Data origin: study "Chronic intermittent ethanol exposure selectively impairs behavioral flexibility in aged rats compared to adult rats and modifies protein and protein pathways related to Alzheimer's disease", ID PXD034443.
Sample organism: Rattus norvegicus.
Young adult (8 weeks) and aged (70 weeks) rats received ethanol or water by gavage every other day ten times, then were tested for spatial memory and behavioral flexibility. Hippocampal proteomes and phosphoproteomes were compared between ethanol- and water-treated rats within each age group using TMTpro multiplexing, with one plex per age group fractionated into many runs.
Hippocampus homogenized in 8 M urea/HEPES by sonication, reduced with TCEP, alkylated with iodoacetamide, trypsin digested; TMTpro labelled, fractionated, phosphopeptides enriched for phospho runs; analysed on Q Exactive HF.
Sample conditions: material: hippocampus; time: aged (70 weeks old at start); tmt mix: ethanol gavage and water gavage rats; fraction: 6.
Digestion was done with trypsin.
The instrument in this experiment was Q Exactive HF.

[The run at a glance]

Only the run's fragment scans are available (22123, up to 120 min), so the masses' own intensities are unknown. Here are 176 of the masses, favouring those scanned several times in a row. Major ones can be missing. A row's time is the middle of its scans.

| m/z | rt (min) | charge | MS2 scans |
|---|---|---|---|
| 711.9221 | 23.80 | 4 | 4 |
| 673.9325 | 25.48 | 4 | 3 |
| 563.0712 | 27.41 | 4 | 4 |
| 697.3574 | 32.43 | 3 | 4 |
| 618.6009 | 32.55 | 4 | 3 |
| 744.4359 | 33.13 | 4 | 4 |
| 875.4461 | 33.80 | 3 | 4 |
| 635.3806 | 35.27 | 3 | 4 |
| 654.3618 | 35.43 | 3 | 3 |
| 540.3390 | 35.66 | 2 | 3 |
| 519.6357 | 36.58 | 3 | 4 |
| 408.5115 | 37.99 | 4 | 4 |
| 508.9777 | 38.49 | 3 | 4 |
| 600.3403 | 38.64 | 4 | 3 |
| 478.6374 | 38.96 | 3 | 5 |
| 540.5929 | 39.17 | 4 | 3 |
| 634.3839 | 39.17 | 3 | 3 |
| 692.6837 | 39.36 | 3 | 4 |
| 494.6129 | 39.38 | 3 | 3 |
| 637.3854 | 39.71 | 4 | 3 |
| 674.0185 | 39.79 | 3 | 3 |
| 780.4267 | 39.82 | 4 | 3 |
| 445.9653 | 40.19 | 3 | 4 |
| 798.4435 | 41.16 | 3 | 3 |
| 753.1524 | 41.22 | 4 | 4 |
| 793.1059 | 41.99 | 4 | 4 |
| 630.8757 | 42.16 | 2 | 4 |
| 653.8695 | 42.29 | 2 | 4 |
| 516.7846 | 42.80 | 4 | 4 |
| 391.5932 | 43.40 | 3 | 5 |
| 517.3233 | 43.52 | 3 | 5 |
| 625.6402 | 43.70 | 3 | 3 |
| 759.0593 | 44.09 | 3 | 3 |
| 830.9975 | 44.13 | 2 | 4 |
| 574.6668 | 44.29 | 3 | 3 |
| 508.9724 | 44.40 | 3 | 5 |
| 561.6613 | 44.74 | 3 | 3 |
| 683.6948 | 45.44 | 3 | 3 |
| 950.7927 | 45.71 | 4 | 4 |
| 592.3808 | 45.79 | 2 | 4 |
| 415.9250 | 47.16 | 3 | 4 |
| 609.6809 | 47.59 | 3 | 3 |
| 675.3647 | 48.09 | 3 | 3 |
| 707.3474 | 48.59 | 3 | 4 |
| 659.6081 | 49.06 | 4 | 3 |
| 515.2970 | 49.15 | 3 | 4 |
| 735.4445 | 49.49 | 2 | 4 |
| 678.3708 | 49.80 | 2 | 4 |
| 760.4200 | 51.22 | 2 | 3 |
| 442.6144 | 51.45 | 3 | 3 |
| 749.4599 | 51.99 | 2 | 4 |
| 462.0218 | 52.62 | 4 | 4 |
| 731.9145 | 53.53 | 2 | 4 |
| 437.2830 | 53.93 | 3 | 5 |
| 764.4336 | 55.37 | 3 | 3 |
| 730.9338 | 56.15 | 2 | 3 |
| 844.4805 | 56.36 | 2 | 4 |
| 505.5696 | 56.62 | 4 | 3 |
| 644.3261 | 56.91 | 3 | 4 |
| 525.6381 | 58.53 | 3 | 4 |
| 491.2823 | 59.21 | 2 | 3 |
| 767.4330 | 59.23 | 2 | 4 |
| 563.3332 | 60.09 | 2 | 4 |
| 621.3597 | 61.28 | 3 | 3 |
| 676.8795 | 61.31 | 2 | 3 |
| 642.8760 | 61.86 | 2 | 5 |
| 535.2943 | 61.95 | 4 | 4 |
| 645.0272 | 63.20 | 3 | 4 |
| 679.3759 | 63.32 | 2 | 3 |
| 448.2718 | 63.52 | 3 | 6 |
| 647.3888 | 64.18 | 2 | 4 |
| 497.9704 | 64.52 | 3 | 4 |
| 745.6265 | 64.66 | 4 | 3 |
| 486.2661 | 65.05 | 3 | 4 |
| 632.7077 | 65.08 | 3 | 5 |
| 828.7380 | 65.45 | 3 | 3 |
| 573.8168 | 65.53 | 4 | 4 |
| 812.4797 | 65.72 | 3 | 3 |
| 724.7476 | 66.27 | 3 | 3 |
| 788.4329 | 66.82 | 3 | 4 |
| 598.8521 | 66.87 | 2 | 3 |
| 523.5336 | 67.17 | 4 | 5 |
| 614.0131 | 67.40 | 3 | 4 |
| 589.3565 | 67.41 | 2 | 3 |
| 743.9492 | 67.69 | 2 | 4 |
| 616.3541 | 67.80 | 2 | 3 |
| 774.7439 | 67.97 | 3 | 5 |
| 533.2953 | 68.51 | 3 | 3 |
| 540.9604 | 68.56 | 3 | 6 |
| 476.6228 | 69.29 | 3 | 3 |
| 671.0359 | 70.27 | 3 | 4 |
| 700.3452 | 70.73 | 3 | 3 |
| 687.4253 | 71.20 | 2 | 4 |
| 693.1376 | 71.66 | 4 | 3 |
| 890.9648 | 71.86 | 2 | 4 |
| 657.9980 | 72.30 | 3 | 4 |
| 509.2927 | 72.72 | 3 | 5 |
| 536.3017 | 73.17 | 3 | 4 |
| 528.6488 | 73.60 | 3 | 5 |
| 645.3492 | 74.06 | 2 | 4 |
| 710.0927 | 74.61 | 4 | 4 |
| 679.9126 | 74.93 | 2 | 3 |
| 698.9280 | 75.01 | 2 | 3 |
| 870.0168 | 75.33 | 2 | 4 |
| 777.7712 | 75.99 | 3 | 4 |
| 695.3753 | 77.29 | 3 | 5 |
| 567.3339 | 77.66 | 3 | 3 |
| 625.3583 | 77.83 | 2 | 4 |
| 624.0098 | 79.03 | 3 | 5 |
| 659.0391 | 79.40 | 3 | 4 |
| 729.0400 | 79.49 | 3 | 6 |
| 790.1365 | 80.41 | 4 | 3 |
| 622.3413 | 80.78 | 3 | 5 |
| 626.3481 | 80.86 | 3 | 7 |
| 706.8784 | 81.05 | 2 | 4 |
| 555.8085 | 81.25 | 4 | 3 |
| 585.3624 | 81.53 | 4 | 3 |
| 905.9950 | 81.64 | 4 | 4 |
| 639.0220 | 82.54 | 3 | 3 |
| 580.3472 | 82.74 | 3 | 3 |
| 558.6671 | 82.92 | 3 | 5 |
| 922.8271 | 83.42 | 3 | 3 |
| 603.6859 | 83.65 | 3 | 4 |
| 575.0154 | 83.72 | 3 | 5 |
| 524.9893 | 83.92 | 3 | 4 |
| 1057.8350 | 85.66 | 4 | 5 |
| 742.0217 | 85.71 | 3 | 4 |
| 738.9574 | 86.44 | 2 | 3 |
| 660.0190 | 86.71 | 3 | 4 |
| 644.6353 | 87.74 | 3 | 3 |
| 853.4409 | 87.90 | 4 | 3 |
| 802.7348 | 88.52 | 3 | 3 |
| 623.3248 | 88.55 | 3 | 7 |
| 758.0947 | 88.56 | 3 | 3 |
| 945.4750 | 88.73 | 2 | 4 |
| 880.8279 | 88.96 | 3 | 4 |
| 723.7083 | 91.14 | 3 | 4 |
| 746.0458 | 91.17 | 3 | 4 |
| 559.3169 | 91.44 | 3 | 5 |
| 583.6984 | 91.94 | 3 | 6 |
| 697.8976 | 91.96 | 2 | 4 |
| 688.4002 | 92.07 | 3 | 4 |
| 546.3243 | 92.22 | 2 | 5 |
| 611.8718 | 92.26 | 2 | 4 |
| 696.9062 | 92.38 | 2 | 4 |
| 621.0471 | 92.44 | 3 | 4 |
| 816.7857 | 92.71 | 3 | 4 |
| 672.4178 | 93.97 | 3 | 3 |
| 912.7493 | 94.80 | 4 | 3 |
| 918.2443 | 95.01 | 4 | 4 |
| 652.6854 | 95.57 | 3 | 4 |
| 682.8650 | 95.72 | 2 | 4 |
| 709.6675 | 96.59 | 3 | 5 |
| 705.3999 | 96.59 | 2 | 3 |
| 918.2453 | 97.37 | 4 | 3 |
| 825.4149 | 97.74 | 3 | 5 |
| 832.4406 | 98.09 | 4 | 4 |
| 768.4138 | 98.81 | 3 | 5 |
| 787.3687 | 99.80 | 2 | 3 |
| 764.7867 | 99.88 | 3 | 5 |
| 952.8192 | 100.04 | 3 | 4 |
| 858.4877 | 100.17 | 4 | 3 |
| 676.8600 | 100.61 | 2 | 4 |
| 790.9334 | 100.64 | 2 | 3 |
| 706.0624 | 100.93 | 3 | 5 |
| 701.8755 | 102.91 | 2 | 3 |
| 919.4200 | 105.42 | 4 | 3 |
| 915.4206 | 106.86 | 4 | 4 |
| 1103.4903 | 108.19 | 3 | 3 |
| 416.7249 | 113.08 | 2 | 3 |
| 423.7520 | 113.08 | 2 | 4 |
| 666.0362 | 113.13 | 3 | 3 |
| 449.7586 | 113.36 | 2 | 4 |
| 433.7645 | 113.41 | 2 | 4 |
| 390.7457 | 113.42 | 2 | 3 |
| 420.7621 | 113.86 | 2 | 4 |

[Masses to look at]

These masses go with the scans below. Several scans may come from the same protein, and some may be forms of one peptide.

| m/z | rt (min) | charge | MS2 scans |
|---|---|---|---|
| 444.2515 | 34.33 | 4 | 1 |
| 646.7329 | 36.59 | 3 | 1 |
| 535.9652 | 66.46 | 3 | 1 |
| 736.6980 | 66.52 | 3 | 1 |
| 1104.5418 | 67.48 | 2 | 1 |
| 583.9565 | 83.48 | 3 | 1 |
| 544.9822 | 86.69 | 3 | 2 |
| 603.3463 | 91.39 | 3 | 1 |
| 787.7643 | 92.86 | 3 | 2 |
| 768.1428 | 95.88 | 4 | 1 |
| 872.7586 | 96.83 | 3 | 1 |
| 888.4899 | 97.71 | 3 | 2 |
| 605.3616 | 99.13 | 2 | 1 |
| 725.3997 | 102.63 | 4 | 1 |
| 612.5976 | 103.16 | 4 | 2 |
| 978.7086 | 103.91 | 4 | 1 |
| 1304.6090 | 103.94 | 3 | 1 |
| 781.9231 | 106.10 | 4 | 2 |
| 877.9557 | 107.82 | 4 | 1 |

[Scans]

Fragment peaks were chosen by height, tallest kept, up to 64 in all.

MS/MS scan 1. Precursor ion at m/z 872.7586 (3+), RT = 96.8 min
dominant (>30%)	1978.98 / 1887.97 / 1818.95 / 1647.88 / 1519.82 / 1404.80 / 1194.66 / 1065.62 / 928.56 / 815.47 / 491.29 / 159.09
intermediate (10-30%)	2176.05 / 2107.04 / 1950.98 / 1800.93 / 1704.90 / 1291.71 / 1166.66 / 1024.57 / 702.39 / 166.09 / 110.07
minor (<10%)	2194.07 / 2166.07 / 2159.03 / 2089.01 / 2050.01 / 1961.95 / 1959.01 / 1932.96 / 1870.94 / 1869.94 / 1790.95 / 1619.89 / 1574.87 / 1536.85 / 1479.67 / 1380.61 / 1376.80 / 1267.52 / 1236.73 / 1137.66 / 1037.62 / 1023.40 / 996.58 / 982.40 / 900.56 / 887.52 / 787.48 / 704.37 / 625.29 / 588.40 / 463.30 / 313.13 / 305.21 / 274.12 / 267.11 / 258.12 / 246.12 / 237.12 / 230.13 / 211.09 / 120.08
Top candidate: (+304.21)-WPNLIHEPLDQGNC(+57.02)AGSWAF
How sure: high, 99%
Other possibilities: none found
Protein: Tubulointerstitial nephritis antigen-like (Tinagl1, Q9EQT5)
Labelled peaks:
  110.07 Imm-H
  120.08 Imm-F
  159.09 Imm-W
  166.09 y1
  230.13 internal-WA-CO
  237.12 y2
  246.12 internal-SW-CO
  258.12 internal-WA
  267.11 internal-HE
  274.12 internal-SW
  305.21 intact tag
  463.30 a1
  491.29 b1
  625.29 internal-PLDQGN
  702.39 b3
  704.37 internal-PNLIHE
  787.48 a4
  815.47 b4
  900.56 a5
  928.56 b5
  1037.62 a6
  1065.62 b6
  1166.66 a7
  1194.66 b7
  1291.71 b8
  1376.80 a9
  1404.80 b9
  1519.82 b10
  1619.89 a11
  1647.88 b11
  1704.90 b12
  1790.95 a13
  1800.93 b13-H2O
  1818.95 b13
  1950.98 a14
  1961.95 b14-NH3
  1978.98 b14
  2050.01 b15
  2089.01 b16-H2O
  2107.04 b16
  2166.07 a17
  2176.05 b17-H2O
  2194.07 b17

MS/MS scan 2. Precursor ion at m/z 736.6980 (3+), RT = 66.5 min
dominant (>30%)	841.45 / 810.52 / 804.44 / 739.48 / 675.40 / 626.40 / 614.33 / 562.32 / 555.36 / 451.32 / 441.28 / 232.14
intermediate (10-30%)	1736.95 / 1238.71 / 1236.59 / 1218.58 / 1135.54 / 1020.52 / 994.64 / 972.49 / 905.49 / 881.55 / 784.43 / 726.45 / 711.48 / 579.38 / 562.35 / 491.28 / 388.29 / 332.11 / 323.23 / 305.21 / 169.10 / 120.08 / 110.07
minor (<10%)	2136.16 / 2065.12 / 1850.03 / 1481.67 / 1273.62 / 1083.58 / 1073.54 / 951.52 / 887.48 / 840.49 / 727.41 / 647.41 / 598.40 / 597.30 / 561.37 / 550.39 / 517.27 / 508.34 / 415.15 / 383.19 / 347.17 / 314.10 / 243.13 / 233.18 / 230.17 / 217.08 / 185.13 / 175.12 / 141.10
Top candidate: (+304.21)-GEAIETDDTMGGIPAVN(+0.98)GR
How sure: high, 99%
Other possibilities: none found
Protein: Phosphatidylinositol 4-phosphate 5-kinase type-1 gamma (Pip5k1c, Q5I6B8)
Labelled peaks:
  141.10 internal-PA-CO
  169.10 internal-PA
  175.12 y1
  185.13 internal-AI
  217.08 internal-TD
  232.14 y2
  243.13 internal-IE
  305.21 intact tag
  314.10 internal-TDD-H2O
  332.11 internal-TDD
  347.17 y3
  383.19 internal-PAVN(+0.98)
  491.28 b2
  517.27 y5
  562.32 b3
  597.30 y6-NH3
  614.33 y6
  647.41 a4
  675.40 b4
  727.41 y7
  784.43 y8
  804.44 b5
  841.45 y9
  887.48 b6-H2O
  905.49 b6
  972.49 y10
  1020.52 b7
  1073.54 y11
  1135.54 b8
  1218.58 b9-H2O
  1236.59 b9
  1481.67 b12

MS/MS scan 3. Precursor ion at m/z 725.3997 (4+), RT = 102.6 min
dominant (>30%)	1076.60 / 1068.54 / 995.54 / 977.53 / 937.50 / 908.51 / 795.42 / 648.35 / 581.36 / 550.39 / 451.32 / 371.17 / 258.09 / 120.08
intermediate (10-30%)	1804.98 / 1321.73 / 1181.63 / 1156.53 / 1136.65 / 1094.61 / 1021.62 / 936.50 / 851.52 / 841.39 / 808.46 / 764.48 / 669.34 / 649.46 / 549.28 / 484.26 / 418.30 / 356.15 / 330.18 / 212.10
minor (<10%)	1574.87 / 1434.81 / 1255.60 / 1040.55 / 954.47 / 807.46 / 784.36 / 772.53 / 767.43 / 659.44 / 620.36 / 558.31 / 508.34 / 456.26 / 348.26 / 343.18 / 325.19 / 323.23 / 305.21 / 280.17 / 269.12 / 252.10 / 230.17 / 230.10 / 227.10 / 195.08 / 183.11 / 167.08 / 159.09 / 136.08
Top candidate: (+304.21)-EDVFLSVPC(+57.02)ILGQN(+0.98)GISDVVK(+304.21)
How sure: high, 98%
Other possibilities: none found
Protein: L-lactate dehydrogenase A chain (Ldha, P04642)
Labelled peaks:
  120.08 Imm-F
  230.10 internal-PC(+57.02)-CO
  258.09 internal-PC(+57.02)
  305.21 intact tag
  371.17 internal-PC(+57.02)I
  451.32 y1
  484.26 internal-PC(+57.02)IL
  549.28 b2
  550.39 y2
  620.36 a3
  648.35 b3
  649.46 y3
  669.34 internal-PC(+57.02)ILGQ
  764.48 y4
  767.43 a4
  795.42 b4
  851.52 y5
  908.51 b5
  977.53 b6-H2O
  995.54 b6
  1021.62 y7
  1076.60 b7-H2O
  1094.61 b7
  1136.65 y8
  1321.73 y10
  1434.81 y11
  1804.98 y14

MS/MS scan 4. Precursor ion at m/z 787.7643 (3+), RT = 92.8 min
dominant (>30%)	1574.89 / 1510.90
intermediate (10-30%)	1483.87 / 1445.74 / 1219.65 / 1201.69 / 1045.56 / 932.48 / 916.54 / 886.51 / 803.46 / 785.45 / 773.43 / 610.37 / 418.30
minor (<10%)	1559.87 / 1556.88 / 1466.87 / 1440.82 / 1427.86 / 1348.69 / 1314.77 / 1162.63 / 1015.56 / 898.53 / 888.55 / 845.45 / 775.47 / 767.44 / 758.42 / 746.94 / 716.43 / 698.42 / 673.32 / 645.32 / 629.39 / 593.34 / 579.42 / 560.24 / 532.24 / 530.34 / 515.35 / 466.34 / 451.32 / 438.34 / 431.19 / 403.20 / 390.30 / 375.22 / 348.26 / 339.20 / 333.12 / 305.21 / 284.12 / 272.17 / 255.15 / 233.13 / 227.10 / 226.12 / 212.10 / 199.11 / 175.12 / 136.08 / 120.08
Top candidate: (+304.21)-LPNSSLPEGFELYPQLPR
How sure: high, 99%
Other possibilities: none found
Protein: RNA polymerase II-associated protein 1 (Rpap1, Q3T1I9)
Labelled peaks:
  120.08 Imm-F
  136.08 Imm-Y
  175.12 y1
  199.11 internal-PE-CO
  212.10 internal-PN
  226.12 internal-PQ
  227.10 internal-PE
  255.15 y2-NH3
  272.17 y2
  284.12 internal-PEG
  305.21 intact tag
  339.20 internal-PQL
  390.30 a1
  418.30 b1
  431.19 internal-PEGF
  515.35 b2
  560.24 internal-PEGFE
  593.34 y5-NH3
  610.37 y5
  629.39 b3
  673.32 internal-PEGFEL
  698.42 b4-H2O
  716.43 b4
  773.43 y6
  775.47 a5
  785.45 b5-H2O
  803.46 b5
  886.51 y7
  888.55 a6
  898.53 b6-H2O
  916.54 b6
  1015.56 y8
  1162.63 y9
  1219.65 y10
  1348.69 y11
  1445.74 y12

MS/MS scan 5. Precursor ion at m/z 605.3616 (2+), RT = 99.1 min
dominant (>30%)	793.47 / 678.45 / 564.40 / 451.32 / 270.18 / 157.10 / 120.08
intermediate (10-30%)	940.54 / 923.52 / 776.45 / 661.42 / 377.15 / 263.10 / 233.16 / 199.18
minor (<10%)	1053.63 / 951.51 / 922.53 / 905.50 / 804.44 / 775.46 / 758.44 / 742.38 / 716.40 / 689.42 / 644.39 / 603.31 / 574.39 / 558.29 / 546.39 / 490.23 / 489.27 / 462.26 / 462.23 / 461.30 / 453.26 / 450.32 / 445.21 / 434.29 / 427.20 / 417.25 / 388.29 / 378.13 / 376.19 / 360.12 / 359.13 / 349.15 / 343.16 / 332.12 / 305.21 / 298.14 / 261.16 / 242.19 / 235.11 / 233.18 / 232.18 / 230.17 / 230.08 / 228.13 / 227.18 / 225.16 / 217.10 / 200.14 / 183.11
Top candidate: (+304.21)-FLLDLER
How sure: medium, 65%
Other possibilities: none found
Protein: A disintegrin and metalloproteinase with thrombospondin motifs 5 (Adamts5, Q6TY19), if the peptide is right
Labelled peaks:
  120.08 Imm-F
  305.21 intact tag
  417.25 y3
  678.45 b3
  758.44 y6
  775.46 b4-H2O
  793.47 b4

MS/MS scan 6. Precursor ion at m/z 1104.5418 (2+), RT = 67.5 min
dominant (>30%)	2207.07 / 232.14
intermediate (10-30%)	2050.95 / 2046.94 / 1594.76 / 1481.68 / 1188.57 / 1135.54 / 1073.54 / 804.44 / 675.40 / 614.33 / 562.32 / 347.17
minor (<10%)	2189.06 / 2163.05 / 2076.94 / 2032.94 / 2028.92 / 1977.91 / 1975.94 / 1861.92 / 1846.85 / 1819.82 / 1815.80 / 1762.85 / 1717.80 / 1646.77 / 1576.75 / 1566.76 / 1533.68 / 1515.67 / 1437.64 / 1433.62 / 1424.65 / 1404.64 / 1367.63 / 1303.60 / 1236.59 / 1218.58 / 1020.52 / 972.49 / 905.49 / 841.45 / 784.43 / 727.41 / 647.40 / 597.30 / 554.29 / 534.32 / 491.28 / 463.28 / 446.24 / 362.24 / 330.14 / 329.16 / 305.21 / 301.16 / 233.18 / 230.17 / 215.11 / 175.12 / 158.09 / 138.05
Same neutral mass as scan 2, in a different charge state. Shared peaks include that scan's y2, y3, y6, y7, y8, y9, y10 and y11.
Top candidate: (+304.21)-GEAIETDDTMGGIPAVN(+0.98)GR
How sure: high, 99%
Other possibilities: none found
Protein: Phosphatidylinositol 4-phosphate 5-kinase type-1 gamma (Pip5k1c, Q5I6B8)
Labelled peaks:
  158.09 y1-NH3
  175.12 y1
  215.11 y2-NH3
  232.14 y2
  305.21 intact tag
  329.16 y3-H2O
  330.14 y3-NH3
  347.17 y3
  362.24 b1
  446.24 y4
  463.28 a2
  491.28 b2
  534.32 a3
  562.32 b3
  597.30 y6-NH3
  614.33 y6
  647.40 a4
  675.40 b4
  727.41 y7
  784.43 y8
  804.44 b5
  841.45 y9
  905.49 b6
  972.49 y10
  1020.52 b7
  1073.54 y11
  1135.54 b8
  1188.57 y12
  1218.58 b9-H2O
  1236.59 b9
  1303.60 y13
  1367.63 b10
  1404.64 y14
  1424.65 b11
  1481.68 b12
  1515.67 y15-H2O
  1533.68 y15
  1566.76 a13
  1576.75 b13-H2O
  1594.76 b13
  1646.77 y16
  1717.80 y17
  1762.85 b15
  1846.85 y18
  1861.92 b16

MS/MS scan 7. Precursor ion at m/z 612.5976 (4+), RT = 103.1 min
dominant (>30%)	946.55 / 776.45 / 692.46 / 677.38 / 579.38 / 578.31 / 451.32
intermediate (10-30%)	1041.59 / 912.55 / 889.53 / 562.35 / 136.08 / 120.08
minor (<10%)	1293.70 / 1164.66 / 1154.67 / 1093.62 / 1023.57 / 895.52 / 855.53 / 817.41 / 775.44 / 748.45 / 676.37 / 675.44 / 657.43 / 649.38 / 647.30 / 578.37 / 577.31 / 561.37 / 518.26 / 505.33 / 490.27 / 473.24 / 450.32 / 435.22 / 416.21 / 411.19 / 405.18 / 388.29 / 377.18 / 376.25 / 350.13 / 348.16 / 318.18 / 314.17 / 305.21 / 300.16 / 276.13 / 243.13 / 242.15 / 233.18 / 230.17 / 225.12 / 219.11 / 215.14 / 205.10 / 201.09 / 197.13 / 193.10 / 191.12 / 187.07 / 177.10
Top candidate: (+304.21)-ASDVVLGFAELEGYLQK(+304.21)
How sure: high, 99%
Other possibilities: none found
Protein: Galactose mutarotase (Galm, Q66HG4)
Labelled peaks:
  120.08 Imm-F
  136.08 Imm-Y
  177.10 internal-GF-CO
  187.07 internal-EG
  191.12 internal-FA-CO
  201.09 internal-AE
  205.10 internal-GF
  215.14 internal-EL-CO
  219.11 internal-FA
  225.12 internal-EL-H2O
  242.15 internal-LQ
  243.13 internal-EL
  276.13 internal-GFA
  300.16 internal-LEG
  305.21 intact tag
  314.17 internal-DVV
  318.18 internal-LGF
  348.16 internal-FAE
  350.13 internal-EGY
  376.25 b1
  405.18 internal-GFAE
  451.32 y1
  561.37 y2-H2O
  562.35 y2-NH3
  578.31 b3
  579.38 y2
  649.38 a4
  675.44 y3-NH3
  677.38 b4
  692.46 y3
  748.45 a5
  776.45 b5
  855.53 y4
  889.53 b6
  895.52 y5-NH3
  912.55 y5
  946.55 b7
  1023.57 y6-H2O
  1041.59 y6
  1093.62 b8
  1154.67 y7
  1164.66 b9
  1293.70 b10

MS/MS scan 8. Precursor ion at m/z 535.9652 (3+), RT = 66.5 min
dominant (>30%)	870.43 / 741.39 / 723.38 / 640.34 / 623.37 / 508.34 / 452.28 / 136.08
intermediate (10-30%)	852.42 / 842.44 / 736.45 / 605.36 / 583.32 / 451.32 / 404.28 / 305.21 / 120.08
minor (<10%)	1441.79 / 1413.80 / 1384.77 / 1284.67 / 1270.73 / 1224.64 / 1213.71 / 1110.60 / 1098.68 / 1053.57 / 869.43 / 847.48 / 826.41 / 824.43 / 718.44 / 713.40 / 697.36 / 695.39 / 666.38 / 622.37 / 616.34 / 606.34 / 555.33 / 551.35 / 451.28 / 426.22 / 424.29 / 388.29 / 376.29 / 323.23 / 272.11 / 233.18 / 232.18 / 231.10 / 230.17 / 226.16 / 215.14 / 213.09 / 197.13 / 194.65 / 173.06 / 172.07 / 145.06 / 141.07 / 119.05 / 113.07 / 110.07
Top candidate: (+304.21)-FMGTELN(+0.98)GK(+304.21)
How sure: high, 99%
Other possibilities: none found
Protein: D-3-phosphoglycerate dehydrogenase (Phgdh, O08651)
Labelled peaks:
  120.08 Imm-F
  145.06 internal-N(+0.98)G-CO
  173.06 internal-N(+0.98)G
  213.09 internal-TE-H2O
  226.16 y1++
  231.10 internal-TE
  305.21 intact tag
  424.29 a1
  451.32 y1
  452.28 b1
  508.34 y2
  555.33 a2
  583.32 b2
  605.36 y3-H2O
  606.34 y3-NH3
  623.37 y3
  640.34 b3
  713.40 a4
  718.44 y4-H2O
  723.38 b4-H2O
  736.45 y4
  741.39 b4
  842.44 a5
  847.48 y5-H2O
  852.42 b5-H2O
  870.43 b5

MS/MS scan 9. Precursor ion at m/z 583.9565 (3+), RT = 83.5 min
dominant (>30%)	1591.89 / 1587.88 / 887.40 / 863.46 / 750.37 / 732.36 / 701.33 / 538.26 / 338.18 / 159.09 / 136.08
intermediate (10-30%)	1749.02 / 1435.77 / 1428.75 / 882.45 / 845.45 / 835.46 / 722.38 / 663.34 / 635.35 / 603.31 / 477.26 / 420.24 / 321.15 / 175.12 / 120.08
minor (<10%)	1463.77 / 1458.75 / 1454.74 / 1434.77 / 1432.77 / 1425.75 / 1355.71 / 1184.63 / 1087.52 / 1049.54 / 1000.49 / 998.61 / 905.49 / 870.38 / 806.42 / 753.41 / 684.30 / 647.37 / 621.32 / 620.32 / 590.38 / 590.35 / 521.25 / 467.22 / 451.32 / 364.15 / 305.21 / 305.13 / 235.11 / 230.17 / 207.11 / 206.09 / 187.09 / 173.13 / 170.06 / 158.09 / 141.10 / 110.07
Top candidate: (+304.21)-DGWSLWYAEYR
How sure: high, 99%
Other possibilities: none found
Protein: Elongation factor 1-gamma (Eef1g, Q68FR6)
Labelled peaks:
  136.08 Imm-Y
  158.09 y1-NH3
  159.09 Imm-W
  175.12 y1
  207.11 internal-YA-CO
  235.11 internal-YA
  305.21 intact tag
  321.15 y2-NH3
  338.18 y2
  364.15 internal-YAE
  420.24 b1
  467.22 y3
  477.26 b2
  538.26 y4
  635.35 a3
  663.34 b3
  684.30 y5-NH3
  701.33 y5
  722.38 a4
  732.36 b4-H2O
  750.37 b4
  835.46 a5
  845.45 b5-H2O
  863.46 b5
  870.38 y6-NH3
  887.40 y6
  1000.49 y7
  1049.54 b6
  1087.52 y8

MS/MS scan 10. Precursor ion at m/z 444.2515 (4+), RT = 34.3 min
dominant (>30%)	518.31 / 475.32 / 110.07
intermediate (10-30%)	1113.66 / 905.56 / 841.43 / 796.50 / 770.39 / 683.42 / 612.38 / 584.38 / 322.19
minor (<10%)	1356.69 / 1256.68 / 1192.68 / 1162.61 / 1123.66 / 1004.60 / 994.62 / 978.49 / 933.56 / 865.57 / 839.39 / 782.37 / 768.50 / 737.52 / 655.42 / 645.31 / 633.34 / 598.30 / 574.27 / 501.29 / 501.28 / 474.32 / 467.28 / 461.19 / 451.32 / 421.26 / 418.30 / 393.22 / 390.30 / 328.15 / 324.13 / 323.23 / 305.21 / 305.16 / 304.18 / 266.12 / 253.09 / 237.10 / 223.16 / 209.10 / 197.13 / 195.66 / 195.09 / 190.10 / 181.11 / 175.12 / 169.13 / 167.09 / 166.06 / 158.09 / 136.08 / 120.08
Top candidate: (+304.21)-IGHALHAHDPVFR
How sure: high, 99%
Other possibilities: none found
Protein: Phytanoyl-CoA dioxygenase domain-containing protein 1 (Phyhd1, Q5BJP9)
Labelled peaks:
  110.07 Imm-H
  120.08 Imm-F
  158.09 y1-NH3
  167.09 internal-GH-CO
  169.13 internal-PV-CO
  175.12 y1
  181.11 internal-HA-CO
  195.09 internal-GH
  197.13 internal-PV
  209.10 internal-HA
  253.09 internal-HD
  266.12 internal-GHA
  304.18 y2-H2O
  305.16 y2-NH3
  305.21 intact tag
  322.19 y2
  324.13 internal-AHD
  390.30 a1
  393.22 internal-ALHA
  418.30 b1
  421.26 y3
  461.19 internal-HAHD
  467.28 b6++
  475.32 b2
  501.28 y4-NH3
  518.31 y4
  584.38 a3
  612.38 b3
  633.34 y5
  655.42 a4
  683.42 b4
  768.50 a5
  770.39 y6
  796.50 b5
  841.43 y7
  905.56 a6
  933.56 b6
  978.49 y8
  1004.60 b7
  1162.61 y10
  1256.68 b9
  1356.69 y12

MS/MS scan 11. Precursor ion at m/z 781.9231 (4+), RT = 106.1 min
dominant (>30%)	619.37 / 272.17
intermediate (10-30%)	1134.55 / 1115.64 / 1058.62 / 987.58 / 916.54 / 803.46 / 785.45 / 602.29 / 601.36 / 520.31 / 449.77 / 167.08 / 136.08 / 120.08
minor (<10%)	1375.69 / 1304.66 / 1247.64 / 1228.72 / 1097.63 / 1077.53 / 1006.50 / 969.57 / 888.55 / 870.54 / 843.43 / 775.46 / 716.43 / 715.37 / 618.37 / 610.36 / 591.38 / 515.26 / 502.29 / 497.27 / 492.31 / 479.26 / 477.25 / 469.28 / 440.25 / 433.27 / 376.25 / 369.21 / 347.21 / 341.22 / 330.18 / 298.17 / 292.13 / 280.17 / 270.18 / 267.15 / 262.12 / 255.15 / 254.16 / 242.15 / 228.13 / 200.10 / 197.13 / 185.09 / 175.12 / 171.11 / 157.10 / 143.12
Top candidate: (+304.21)-AGSVPSLAAGLFFGGLAGLGAYQLSQDPR
How sure: high, 99%
Other possibilities: none found
Protein: Transmembrane protein 14C (Tmem14c, F7FLK4)
Labelled peaks:
  120.08 Imm-F
  136.08 Imm-Y
  143.12 internal-GL-CO
  157.10 internal-PS-CO
  167.08 internal-PS-H2O
  171.11 internal-GL
  175.12 y1
  185.09 internal-PS
  197.13 internal-VP
  200.10 internal-AAG
  228.13 internal-GGL
  242.15 internal-QL
  254.16 y2-H2O
  255.15 y2-NH3
  262.12 internal-FGG
  272.17 y2
  292.13 internal-YQ
  369.21 internal-PSLA
  376.25 b1
  433.27 b2
  440.25 internal-PSLAA
  492.31 a3
  497.27 internal-PSLAAG
  502.29 b3-H2O
  515.26 y4
  520.31 b3
  591.38 a4
  601.36 b4-H2O
  602.29 y5
  619.37 b4
  715.37 y6
  716.43 b5
  775.46 a6
  785.45 b6-H2O
  803.46 b6
  843.43 y7
  888.55 a7
  916.54 b7
  969.57 b8-H2O
  987.58 b8
  1006.50 y8
  1058.62 b9
  1077.53 y9
  1097.63 b10-H2O
  1115.64 b10
  1134.55 y10
  1228.72 b11
  1247.64 y11
  1304.66 y12
  1375.69 y13

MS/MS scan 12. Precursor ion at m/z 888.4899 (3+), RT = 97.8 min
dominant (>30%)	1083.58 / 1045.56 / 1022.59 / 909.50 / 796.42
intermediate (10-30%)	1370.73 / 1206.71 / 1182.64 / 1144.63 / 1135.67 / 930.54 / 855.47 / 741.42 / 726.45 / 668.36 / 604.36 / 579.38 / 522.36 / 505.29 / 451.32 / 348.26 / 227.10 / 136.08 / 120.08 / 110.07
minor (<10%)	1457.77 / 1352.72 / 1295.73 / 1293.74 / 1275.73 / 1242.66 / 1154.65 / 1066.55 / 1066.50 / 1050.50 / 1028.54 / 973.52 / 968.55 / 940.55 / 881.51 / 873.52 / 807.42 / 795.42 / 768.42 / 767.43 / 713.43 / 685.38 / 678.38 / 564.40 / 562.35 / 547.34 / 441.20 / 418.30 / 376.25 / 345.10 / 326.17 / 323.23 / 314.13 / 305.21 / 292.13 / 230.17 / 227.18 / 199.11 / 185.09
Top candidate: (+304.21)-AEYQILLASPEVN(+0.98)GFFGAK(+304.21)
How sure: high, 99%
Other possibilities: none found
Protein: CDP-diacylglycerol--glycerol-3-phosphate 3-phosphatidyltransferase (Pgs1, A6HL41)
Labelled peaks:
  120.08 Imm-F
  136.08 Imm-Y
  185.09 internal-SP
  199.11 internal-PE-CO
  227.10 internal-PE
  227.18 internal-IL
  292.13 internal-YQ
  305.21 intact tag
  314.13 internal-SPE
  326.17 internal-PEV
  348.26 a1
  376.25 b1
  441.20 internal-PEVN(+0.98)
  451.32 y1
  505.29 b2
  522.36 y2
  562.35 y3-NH3
  579.38 y3
  668.36 b3
  726.45 y4
  768.42 a4
  796.42 b4
  873.52 y5
  881.51 a5
  909.50 b5
  930.54 y6
  1022.59 b6
  1028.54 y7-NH3
  1045.56 y7
  1135.67 b7
  1144.63 y8
  1206.71 b8
  1275.73 b9-H2O
  1293.74 b9
  1352.72 y10-H2O
  1370.73 y10
  1457.77 y11

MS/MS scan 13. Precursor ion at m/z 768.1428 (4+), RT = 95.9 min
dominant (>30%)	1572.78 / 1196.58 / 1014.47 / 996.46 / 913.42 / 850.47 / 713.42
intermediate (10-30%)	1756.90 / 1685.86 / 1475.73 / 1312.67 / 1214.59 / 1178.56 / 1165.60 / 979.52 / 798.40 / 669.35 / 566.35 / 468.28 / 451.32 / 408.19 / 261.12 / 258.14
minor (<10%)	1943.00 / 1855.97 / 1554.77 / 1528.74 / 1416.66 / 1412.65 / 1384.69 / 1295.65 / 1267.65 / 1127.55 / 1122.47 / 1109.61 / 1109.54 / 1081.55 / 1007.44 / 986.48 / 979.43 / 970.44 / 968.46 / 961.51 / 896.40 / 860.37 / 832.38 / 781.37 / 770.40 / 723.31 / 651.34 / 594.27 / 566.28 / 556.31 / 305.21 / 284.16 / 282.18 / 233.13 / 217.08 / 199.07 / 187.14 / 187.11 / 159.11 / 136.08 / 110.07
Top candidate: (+304.21)-YSNEDTLSVALPYFWEHFDK(+304.21)
How sure: high, 99%
Other possibilities: none found
Protein: Elongation factor 1-gamma (Eef1g, Q68FR6)
Labelled peaks:
  110.07 Imm-H
  136.08 Imm-Y
  159.11 internal-SV-CO
  187.11 internal-SV
  199.07 internal-DT-H2O
  217.08 internal-DT
  233.13 internal-PY-CO
  258.14 internal-SVA
  261.12 internal-PY
  282.18 internal-ALP
  284.16 y4+++
  305.21 intact tag
  408.19 internal-PYF
  451.32 y1
  468.28 b1
  566.35 y2
  594.27 internal-PYFW
  651.34 b3-H2O
  669.35 b3
  713.42 y3
  723.31 internal-PYFWE
  770.40 a4
  781.37 b4-NH3
  798.40 b4
  850.47 y4
  860.37 internal-PYFWEH
  896.40 b5-NH3
  913.42 b5
  961.51 y5-H2O
  979.52 y5
  986.48 a6
  996.46 b6-H2O
  1014.47 b6
  1109.54 b7-H2O
  1127.55 b7
  1165.60 y6
  1196.58 b8-H2O
  1214.59 b8
  1295.65 b9-H2O
  1312.67 y7
  1384.69 b10
  1475.73 y8
  1554.77 y9-H2O
  1572.78 y9
  1685.86 y10
  1756.90 y11
  1855.97 y12
  1943.00 y13

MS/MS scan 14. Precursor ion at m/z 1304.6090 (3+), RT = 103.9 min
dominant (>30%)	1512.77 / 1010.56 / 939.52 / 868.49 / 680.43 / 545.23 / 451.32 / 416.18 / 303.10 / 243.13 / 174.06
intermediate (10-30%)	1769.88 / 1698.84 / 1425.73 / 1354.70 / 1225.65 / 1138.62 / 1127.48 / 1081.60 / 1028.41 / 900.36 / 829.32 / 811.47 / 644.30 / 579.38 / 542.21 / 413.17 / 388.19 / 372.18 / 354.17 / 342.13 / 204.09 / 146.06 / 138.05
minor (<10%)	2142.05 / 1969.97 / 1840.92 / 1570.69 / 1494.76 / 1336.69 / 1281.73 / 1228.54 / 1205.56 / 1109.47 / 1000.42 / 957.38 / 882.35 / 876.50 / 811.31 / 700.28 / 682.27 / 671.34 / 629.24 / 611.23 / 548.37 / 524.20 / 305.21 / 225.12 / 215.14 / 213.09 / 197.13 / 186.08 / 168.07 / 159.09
Top candidate: (+42.01)-MELEVPDEAESAEAGAVTAEAAWSAESGAAAGMTQK(+304.21)
How sure: high, 99%
Other possibilities: none found
Protein: Phosphatidylinositol 4-phosphate 5-kinase type-1 gamma (Pip5k1c, Q5I6B8)
Labelled peaks:
  146.06 a1
  159.09 Imm-W
  174.06 b1
  197.13 internal-VP
  213.09 internal-PD
  215.14 internal-EL-CO
  225.12 internal-EL-H2O
  243.13 internal-EL
  303.10 b2
  305.21 intact tag
  342.13 internal-PDE
  354.17 internal-ELE-H2O
  372.18 internal-ELE
  388.19 a3
  413.17 internal-PDEA
  416.18 b3
  451.32 y1
  542.21 internal-PDEAE
  545.23 b4
  579.38 y2
  629.24 internal-PDEAES
  644.30 b5
  680.43 y3
  811.47 y4
  868.49 y5
  939.52 y6
  1010.56 y7
  1081.60 y8
  1138.62 y9
  1225.65 y10
  1336.69 y11-H2O
  1354.70 y11
  1425.73 y12
  1494.76 y13-H2O
  1512.77 y13
  1698.84 y14
  1769.88 y15
  1840.92 y16
  1969.97 y17
  2142.05 y19

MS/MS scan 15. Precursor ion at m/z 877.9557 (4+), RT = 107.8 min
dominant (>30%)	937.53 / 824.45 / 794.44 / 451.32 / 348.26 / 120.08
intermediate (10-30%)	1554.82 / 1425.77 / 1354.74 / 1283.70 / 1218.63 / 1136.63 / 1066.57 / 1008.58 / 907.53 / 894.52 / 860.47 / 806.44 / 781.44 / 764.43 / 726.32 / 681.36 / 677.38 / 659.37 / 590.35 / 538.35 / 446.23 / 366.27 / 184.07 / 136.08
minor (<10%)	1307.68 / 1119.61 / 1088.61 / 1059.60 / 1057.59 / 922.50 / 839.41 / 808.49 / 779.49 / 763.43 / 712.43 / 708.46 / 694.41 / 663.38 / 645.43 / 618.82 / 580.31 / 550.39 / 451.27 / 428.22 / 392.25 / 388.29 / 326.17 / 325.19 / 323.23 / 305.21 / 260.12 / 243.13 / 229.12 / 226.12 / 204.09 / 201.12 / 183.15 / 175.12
Top candidate: (+304.21)-N(+0.98)GLSFIETSALDSTNVEAAFQTILTEIYR
How sure: fairly high, 95%
Other possibilities: none found
Protein: Ras-related protein Rab-11A (Rab11a, P62494)
Labelled peaks:
  120.08 Imm-F
  136.08 Imm-Y
  175.12 y1
  201.12 internal-LS
  229.12 internal-LD
  243.13 internal-IE
  260.12 internal-TSA
  305.21 intact tag
  392.25 a1
  451.27 y3
  580.31 y4
  590.35 b3
  659.37 b4-H2O
  677.38 b4
  681.36 y5
  794.44 y6
  806.44 b5-H2O
  824.45 b5
  907.53 y7
  937.53 b6
  1008.58 y8
  1066.57 b7
  1119.61 y9-NH3
  1136.63 y9
  1283.70 y10
  1307.68 b10-H2O
  1354.74 y11
  1425.77 y12
  1554.82 y13

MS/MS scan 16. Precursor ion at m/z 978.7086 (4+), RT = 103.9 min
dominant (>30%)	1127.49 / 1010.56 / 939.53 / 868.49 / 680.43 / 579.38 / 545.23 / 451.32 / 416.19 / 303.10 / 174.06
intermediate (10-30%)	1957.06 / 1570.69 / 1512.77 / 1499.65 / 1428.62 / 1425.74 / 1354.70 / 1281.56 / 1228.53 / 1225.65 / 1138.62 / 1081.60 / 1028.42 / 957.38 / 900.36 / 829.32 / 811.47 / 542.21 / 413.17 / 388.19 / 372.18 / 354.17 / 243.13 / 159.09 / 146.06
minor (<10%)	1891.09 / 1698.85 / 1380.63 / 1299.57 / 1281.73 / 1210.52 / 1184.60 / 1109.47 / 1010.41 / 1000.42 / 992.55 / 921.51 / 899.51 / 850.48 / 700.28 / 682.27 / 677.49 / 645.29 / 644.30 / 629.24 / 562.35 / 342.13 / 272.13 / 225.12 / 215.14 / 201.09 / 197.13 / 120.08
The same neutral mass as scan 14, in a different charge state and at about the same time. Recurring here: that scan's y7, y8, y9, y10, y11, y12, y13 and y14.
Top candidate: (+42.01)-MELEVPDEAESAEAGAVTAEAAWSAESGAAAGMTQK(+304.21)
How sure: high, 99%
Other possibilities: none found
Protein: Phosphatidylinositol 4-phosphate 5-kinase type-1 gamma (Pip5k1c, Q5I6B8)
Labelled peaks:
  146.06 a1
  159.09 Imm-W
  174.06 b1
  197.13 internal-VP
  201.09 internal-EA
  215.14 internal-EL-CO
  225.12 internal-EL-H2O
  243.13 internal-EL
  272.13 internal-AEA
  303.10 b2
  342.13 internal-PDE
  354.17 internal-ELE-H2O
  372.18 internal-ELE
  388.19 a3
  413.17 internal-PDEA
  416.19 b3
  451.32 y1
  542.21 internal-PDEAE
  545.23 b4
  562.35 y2-NH3
  579.38 y2
  629.24 internal-PDEAES
  644.30 b5
  680.43 y3
  811.47 y4
  850.48 y5-H2O
  868.49 y5
  921.51 y6-H2O
  939.53 y6
  992.55 y7-H2O
  1010.56 y7
  1081.60 y8
  1138.62 y9
  1225.65 y10
  1354.70 y11
  1425.74 y12
  1512.77 y13
  1698.85 y14

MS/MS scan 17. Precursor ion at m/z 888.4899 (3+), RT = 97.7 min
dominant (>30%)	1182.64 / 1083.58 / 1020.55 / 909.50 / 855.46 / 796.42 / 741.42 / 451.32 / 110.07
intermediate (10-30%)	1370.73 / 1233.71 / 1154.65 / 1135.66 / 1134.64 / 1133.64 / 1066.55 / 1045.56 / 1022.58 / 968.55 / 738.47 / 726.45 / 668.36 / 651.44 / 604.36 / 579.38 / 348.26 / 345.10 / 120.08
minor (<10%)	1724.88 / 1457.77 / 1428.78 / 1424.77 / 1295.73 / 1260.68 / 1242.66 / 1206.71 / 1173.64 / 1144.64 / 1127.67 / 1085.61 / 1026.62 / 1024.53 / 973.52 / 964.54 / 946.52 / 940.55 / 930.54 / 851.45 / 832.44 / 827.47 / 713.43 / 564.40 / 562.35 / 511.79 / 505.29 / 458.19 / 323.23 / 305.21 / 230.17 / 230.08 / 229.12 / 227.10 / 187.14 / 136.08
Same precursor as scan 12 and at about the same time. Recurring here: scan 12's b8, y1, y3, y4, y6, y7, y8 and y10.
Top candidate: (+304.21)-AEYQILLASPEVN(+0.98)GFFGAK(+304.21)
How sure: high, 99%
Other possibilities: none found
Protein: CDP-diacylglycerol--glycerol-3-phosphate 3-phosphatidyltransferase (Pgs1, A6HL41)
Labelled peaks:
  120.08 Imm-F
  136.08 Imm-Y
  305.21 intact tag
  348.26 a1
  451.32 y1
  505.29 b2
  562.35 y3-NH3
  579.38 y3
  668.36 b3
  726.45 y4
  796.42 b4
  909.50 b5
  930.54 y6
  1022.58 b6
  1045.56 y7
  1135.66 b7
  1144.64 y8
  1206.71 b8
  1370.73 y10

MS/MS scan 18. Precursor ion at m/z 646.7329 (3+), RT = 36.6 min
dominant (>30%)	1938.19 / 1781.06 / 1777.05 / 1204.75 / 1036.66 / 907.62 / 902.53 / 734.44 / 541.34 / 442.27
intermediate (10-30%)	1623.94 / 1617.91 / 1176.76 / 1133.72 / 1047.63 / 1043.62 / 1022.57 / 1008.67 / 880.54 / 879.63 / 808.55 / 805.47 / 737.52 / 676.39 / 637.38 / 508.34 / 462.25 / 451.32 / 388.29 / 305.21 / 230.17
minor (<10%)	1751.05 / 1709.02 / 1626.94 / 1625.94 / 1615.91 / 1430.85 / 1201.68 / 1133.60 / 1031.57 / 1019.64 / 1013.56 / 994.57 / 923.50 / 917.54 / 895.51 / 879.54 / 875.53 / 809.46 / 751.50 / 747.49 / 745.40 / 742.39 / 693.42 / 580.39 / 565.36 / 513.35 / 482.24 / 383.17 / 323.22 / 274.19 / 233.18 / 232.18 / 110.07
Top candidate: (+304.21)-K(+304.21)AVEPAPEGK(+304.21)
How sure: high, 99%
Other possibilities: none found
Protein: Basement membrane-specific heparan sulfate proteoglycan core protein (Lama1, D4A409)
Labelled peaks:
  305.21 intact tag
  451.32 y1
  508.34 y2
  637.38 y3
  734.44 y4
  737.52 b1
  805.47 y5
  808.55 b2
  879.63 a3
  902.53 y6
  907.62 b3
  1008.67 a4
  1013.56 y7-H2O
  1019.64 b4-NH3
  1031.57 y7
  1036.66 b4
  1133.72 b5
  1176.76 a6
  1201.68 y9
  1204.75 b6
  1430.85 b8
  1938.19 precursor

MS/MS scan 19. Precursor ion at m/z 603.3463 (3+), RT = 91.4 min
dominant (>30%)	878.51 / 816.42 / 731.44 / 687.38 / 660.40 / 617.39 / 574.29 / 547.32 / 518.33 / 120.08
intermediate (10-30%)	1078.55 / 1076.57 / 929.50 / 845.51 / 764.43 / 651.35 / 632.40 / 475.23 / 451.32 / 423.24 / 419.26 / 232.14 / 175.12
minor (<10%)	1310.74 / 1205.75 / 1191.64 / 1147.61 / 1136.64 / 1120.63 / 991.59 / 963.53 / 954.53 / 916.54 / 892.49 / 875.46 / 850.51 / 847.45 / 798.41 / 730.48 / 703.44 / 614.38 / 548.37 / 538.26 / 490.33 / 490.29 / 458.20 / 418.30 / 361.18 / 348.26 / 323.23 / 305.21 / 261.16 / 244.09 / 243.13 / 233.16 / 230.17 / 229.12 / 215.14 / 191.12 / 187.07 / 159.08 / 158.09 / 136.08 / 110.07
Top candidate: (+304.21)-NVVIDAQLLDFTR
How sure: high, 99%
Other possibilities: none found
Protein: Basement membrane-specific heparan sulfate proteoglycan core protein (Lama1, D4A409)
Labelled peaks:
  120.08 Imm-F
  158.09 y1-NH3
  175.12 y1
  305.21 intact tag
  419.26 b1
  423.24 y3
  490.33 a2
  518.33 b2
  538.26 y4
  617.39 b3
  651.35 y5
  730.48 b4
  764.43 y6
  845.51 b5
  875.46 y7-NH3
  892.49 y7
  916.54 b6
  963.53 y8
  1078.55 y9
  1191.64 y10
Further peaks fit a co-eluting peptide: (+304.21)-NAGLAFIELVNEGR, charge 3, m/z 603.01; its peaks: y2 232.14, y3 361.18, y4 475.23, b2 490.29, b3 547.32, y5 574.29, b4 660.40, y6 687.38, b5 731.44, y7 816.42, b6 878.51, y8 929.50, b7 991.59, y9 1076.57, b8 1120.63, y10 1147.61

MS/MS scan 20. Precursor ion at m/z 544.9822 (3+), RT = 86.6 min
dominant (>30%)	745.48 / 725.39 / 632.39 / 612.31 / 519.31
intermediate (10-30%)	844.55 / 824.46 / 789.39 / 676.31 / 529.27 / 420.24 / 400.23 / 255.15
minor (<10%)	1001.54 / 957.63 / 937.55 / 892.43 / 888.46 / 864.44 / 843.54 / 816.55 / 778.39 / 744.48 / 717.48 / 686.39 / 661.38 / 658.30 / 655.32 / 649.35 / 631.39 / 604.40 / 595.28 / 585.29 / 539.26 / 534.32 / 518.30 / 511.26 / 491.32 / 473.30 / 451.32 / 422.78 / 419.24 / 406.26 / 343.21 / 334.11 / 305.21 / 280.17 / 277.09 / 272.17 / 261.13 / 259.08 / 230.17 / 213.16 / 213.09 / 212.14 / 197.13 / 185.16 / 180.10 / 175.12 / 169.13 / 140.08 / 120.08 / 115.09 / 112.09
Top candidate: (+304.21)-DVLLVLM(+15.99)EGAPR
How sure: high, 99%
Other possibilities: none found
Protein: Probable proton-coupled zinc antiporter SLC30A3 (Slc30a3, Q6QIX3)
Labelled peaks:
  112.09 Imm-R-NH3
  175.12 y1
  185.16 internal-VL-CO
  213.16 internal-VL
  255.15 y2-NH3
  259.08 internal-M(+15.99)E-H2O
  261.13 internal-LM(+15.99)
  272.17 y2
  277.09 internal-M(+15.99)E
  305.21 intact tag
  334.11 internal-M(+15.99)EG
  343.21 y3
  400.23 y4
  420.24 b1
  491.32 a2
  511.26 y5-H2O
  519.31 b2
  529.27 y5
  604.40 a3
  612.31 y6-CH4SO
  632.39 b3
  658.30 y6-H2O
  676.31 y6
  717.48 a4
  725.39 y7-CH4SO
  745.48 b4
  789.39 y7
  816.55 a5
  824.46 y8-CH4SO
  844.55 b5
  888.46 y8
  937.55 y9-CH4SO
  957.63 b6
  1001.54 y9

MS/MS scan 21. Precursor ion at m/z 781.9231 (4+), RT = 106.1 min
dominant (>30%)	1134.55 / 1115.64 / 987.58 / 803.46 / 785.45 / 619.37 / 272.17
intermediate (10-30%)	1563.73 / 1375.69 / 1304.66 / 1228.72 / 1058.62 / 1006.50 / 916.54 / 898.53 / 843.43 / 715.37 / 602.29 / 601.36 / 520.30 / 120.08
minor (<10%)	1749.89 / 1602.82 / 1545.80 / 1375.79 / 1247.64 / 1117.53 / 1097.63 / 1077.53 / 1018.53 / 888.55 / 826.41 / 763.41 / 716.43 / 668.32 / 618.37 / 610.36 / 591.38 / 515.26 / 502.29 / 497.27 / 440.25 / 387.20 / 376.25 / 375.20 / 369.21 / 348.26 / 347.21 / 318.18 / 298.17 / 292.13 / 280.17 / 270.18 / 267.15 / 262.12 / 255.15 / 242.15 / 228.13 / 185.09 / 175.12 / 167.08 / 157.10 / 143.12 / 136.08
Same precursor as scan 11 and at about the same time. Recurring here: that scan's y6, y7, y8, y9, y10, y11, y12 and y13.
Top candidate: (+304.21)-AGSVPSLAAGLFFGGLAGLGAYQLSQDPR
How sure: high, 99%
Other possibilities: none found
Protein: Transmembrane protein 14C (Tmem14c, F7FLK4)
Labelled peaks:
  120.08 Imm-F
  136.08 Imm-Y
  157.10 internal-PS-CO
  167.08 internal-PS-H2O
  175.12 y1
  185.09 internal-PS
  228.13 internal-GGL
  242.15 internal-QL
  255.15 y2-NH3
  262.12 internal-FGG
  272.17 y2
  292.13 internal-YQ
  318.18 internal-GLF
  348.26 a1
  369.21 internal-PSLA
  375.20 internal-FGGL
  376.25 b1
  387.20 y3
  440.25 internal-PSLAA
  497.27 internal-PSLAAG
  502.29 b3-H2O
  515.26 y4
  520.30 b3
  591.38 a4
  601.36 b4-H2O
  602.29 y5
  619.37 b4
  715.37 y6
  716.43 b5
  785.45 b6-H2O
  803.46 b6
  826.41 y7-NH3
  843.43 y7
  888.55 a7
  898.53 b7-H2O
  916.54 b7
  987.58 b8
  1006.50 y8
  1058.62 b9
  1077.53 y9
  1097.63 b10-H2O
  1115.64 b10
  1117.53 y10-NH3
  1134.55 y10
  1228.72 b11
  1247.64 y11
  1304.66 y12
  1375.69 y13
  1375.79 b12
  1545.80 y15
  1602.82 y16
  1749.89 y17

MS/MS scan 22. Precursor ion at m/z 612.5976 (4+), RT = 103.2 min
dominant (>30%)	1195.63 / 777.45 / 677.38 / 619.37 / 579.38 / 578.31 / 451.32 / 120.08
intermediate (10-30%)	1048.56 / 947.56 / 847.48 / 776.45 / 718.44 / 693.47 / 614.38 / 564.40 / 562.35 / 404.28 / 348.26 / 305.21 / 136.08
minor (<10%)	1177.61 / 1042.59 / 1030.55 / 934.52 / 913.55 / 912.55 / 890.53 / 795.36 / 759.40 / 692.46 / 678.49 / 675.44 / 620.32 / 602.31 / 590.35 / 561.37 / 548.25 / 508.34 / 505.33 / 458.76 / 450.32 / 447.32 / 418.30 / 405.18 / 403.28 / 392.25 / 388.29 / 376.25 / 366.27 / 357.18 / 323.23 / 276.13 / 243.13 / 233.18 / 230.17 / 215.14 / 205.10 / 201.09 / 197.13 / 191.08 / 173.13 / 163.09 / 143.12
Same precursor as scan 7 and at about the same time. The peaks in common include that scan's b1, b3, b4, b5, y1, y2, y3 and y5.
Top candidate: (+304.21)-ASDVVLGFAELEGYLQK(+304.21)
How sure: high, 99%
Other possibilities: none found
Protein: Galactose mutarotase (Galm, Q66HG4)
Labelled peaks:
  120.08 Imm-F
  136.08 Imm-Y
  201.09 internal-AE
  205.10 internal-GF
  215.14 internal-EL-CO
  243.13 internal-EL
  276.13 internal-GFA
  305.21 intact tag
  348.26 a1
  376.25 b1
  405.18 internal-GFAE
  451.32 y1
  561.37 y2-H2O
  562.35 y2-NH3
  578.31 b3
  579.38 y2
  675.44 y3-NH3
  677.38 b4
  692.46 y3
  776.45 b5
  912.55 y5

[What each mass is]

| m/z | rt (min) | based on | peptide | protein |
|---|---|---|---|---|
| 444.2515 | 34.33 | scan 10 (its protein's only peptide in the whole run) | (+304.21)-IGHALHAHDPVFR | Phyhd1 (rests on one peptide) |
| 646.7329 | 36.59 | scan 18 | (+304.21)-K(+304.21)AVEPAPEGK(+304.21) | Lama1 |
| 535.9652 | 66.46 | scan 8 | (+304.21)-FMGTELN(+0.98)GK(+304.21) | Phgdh |
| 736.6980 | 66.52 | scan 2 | (+304.21)-GEAIETDDTMGGIPAVN(+0.98)GR | Pip5k1c |
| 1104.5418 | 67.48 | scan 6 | (+304.21)-GEAIETDDTMGGIPAVN(+0.98)GR | Pip5k1c |
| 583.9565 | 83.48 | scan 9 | (+304.21)-DGWSLWYAEYR | Eef1g |
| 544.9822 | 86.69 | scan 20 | (+304.21)-DVLLVLM(+15.99)EGAPR | Slc30a3 |
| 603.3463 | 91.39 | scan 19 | (+304.21)-NVVIDAQLLDFTR | Lama1 |
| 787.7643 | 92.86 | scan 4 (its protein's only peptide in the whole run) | (+304.21)-LPNSSLPEGFELYPQLPR | Rpap1 (rests on one peptide) |
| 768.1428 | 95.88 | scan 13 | (+304.21)-YSNEDTLSVALPYFWEHFDK(+304.21) | Eef1g |
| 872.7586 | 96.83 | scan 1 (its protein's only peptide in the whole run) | (+304.21)-WPNLIHEPLDQGNC(+57.02)AGSWAF | Tinagl1 (rests on one peptide) |
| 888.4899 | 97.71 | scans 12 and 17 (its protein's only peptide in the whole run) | (+304.21)-AEYQILLASPEVN(+0.98)GFFGAK(+304.21) | Pgs1 (rests on one peptide) |
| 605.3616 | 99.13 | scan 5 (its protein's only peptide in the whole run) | (+304.21)-FLLDLER (uncertain) | Adamts5, if the peptide is right (rests on one peptide) |
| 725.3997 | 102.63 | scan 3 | (+304.21)-EDVFLSVPC(+57.02)ILGQN(+0.98)GISDVVK(+304.21) | Ldha |
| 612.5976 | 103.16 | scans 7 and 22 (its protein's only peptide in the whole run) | (+304.21)-ASDVVLGFAELEGYLQK(+304.21) | Galm (rests on one peptide) |
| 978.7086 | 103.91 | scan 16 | (+42.01)-MELEVPDEAESAEAGAVTAEAAWSAESGAAAGMTQK(+304.21) | Pip5k1c |
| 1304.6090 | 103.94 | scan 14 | (+42.01)-MELEVPDEAESAEAGAVTAEAAWSAESGAAAGMTQK(+304.21) | Pip5k1c |
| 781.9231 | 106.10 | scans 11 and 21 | (+304.21)-AGSVPSLAAGLFFGGLAGLGAYQLSQDPR | Tmem14c |
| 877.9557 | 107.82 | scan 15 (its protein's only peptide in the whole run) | (+304.21)-N(+0.98)GLSFIETSALDSTNVEAAFQTILTEIYR | Rab11a (rests on one peptide) |

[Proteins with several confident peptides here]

- Scans 2, 6, 14 and 16: 2 peptides of Phosphatidylinositol 4-phosphate 5-kinase type-1 gamma (Pip5k1c, Q5I6B8). These scans cover residues 1-36 and 368-386 of its 688 residues.
- Scans 9 and 13: 2 peptides of Elongation factor 1-gamma (Eef1g, Q68FR6). These scans cover residues 297-327 of its 437 residues.
- Scans 18 and 19: 2 peptides of Basement membrane-specific heparan sulfate proteoglycan core protein (Lama1, D4A409). These scans cover residues 1352-1361 and 2655-2667 of its 3083 residues.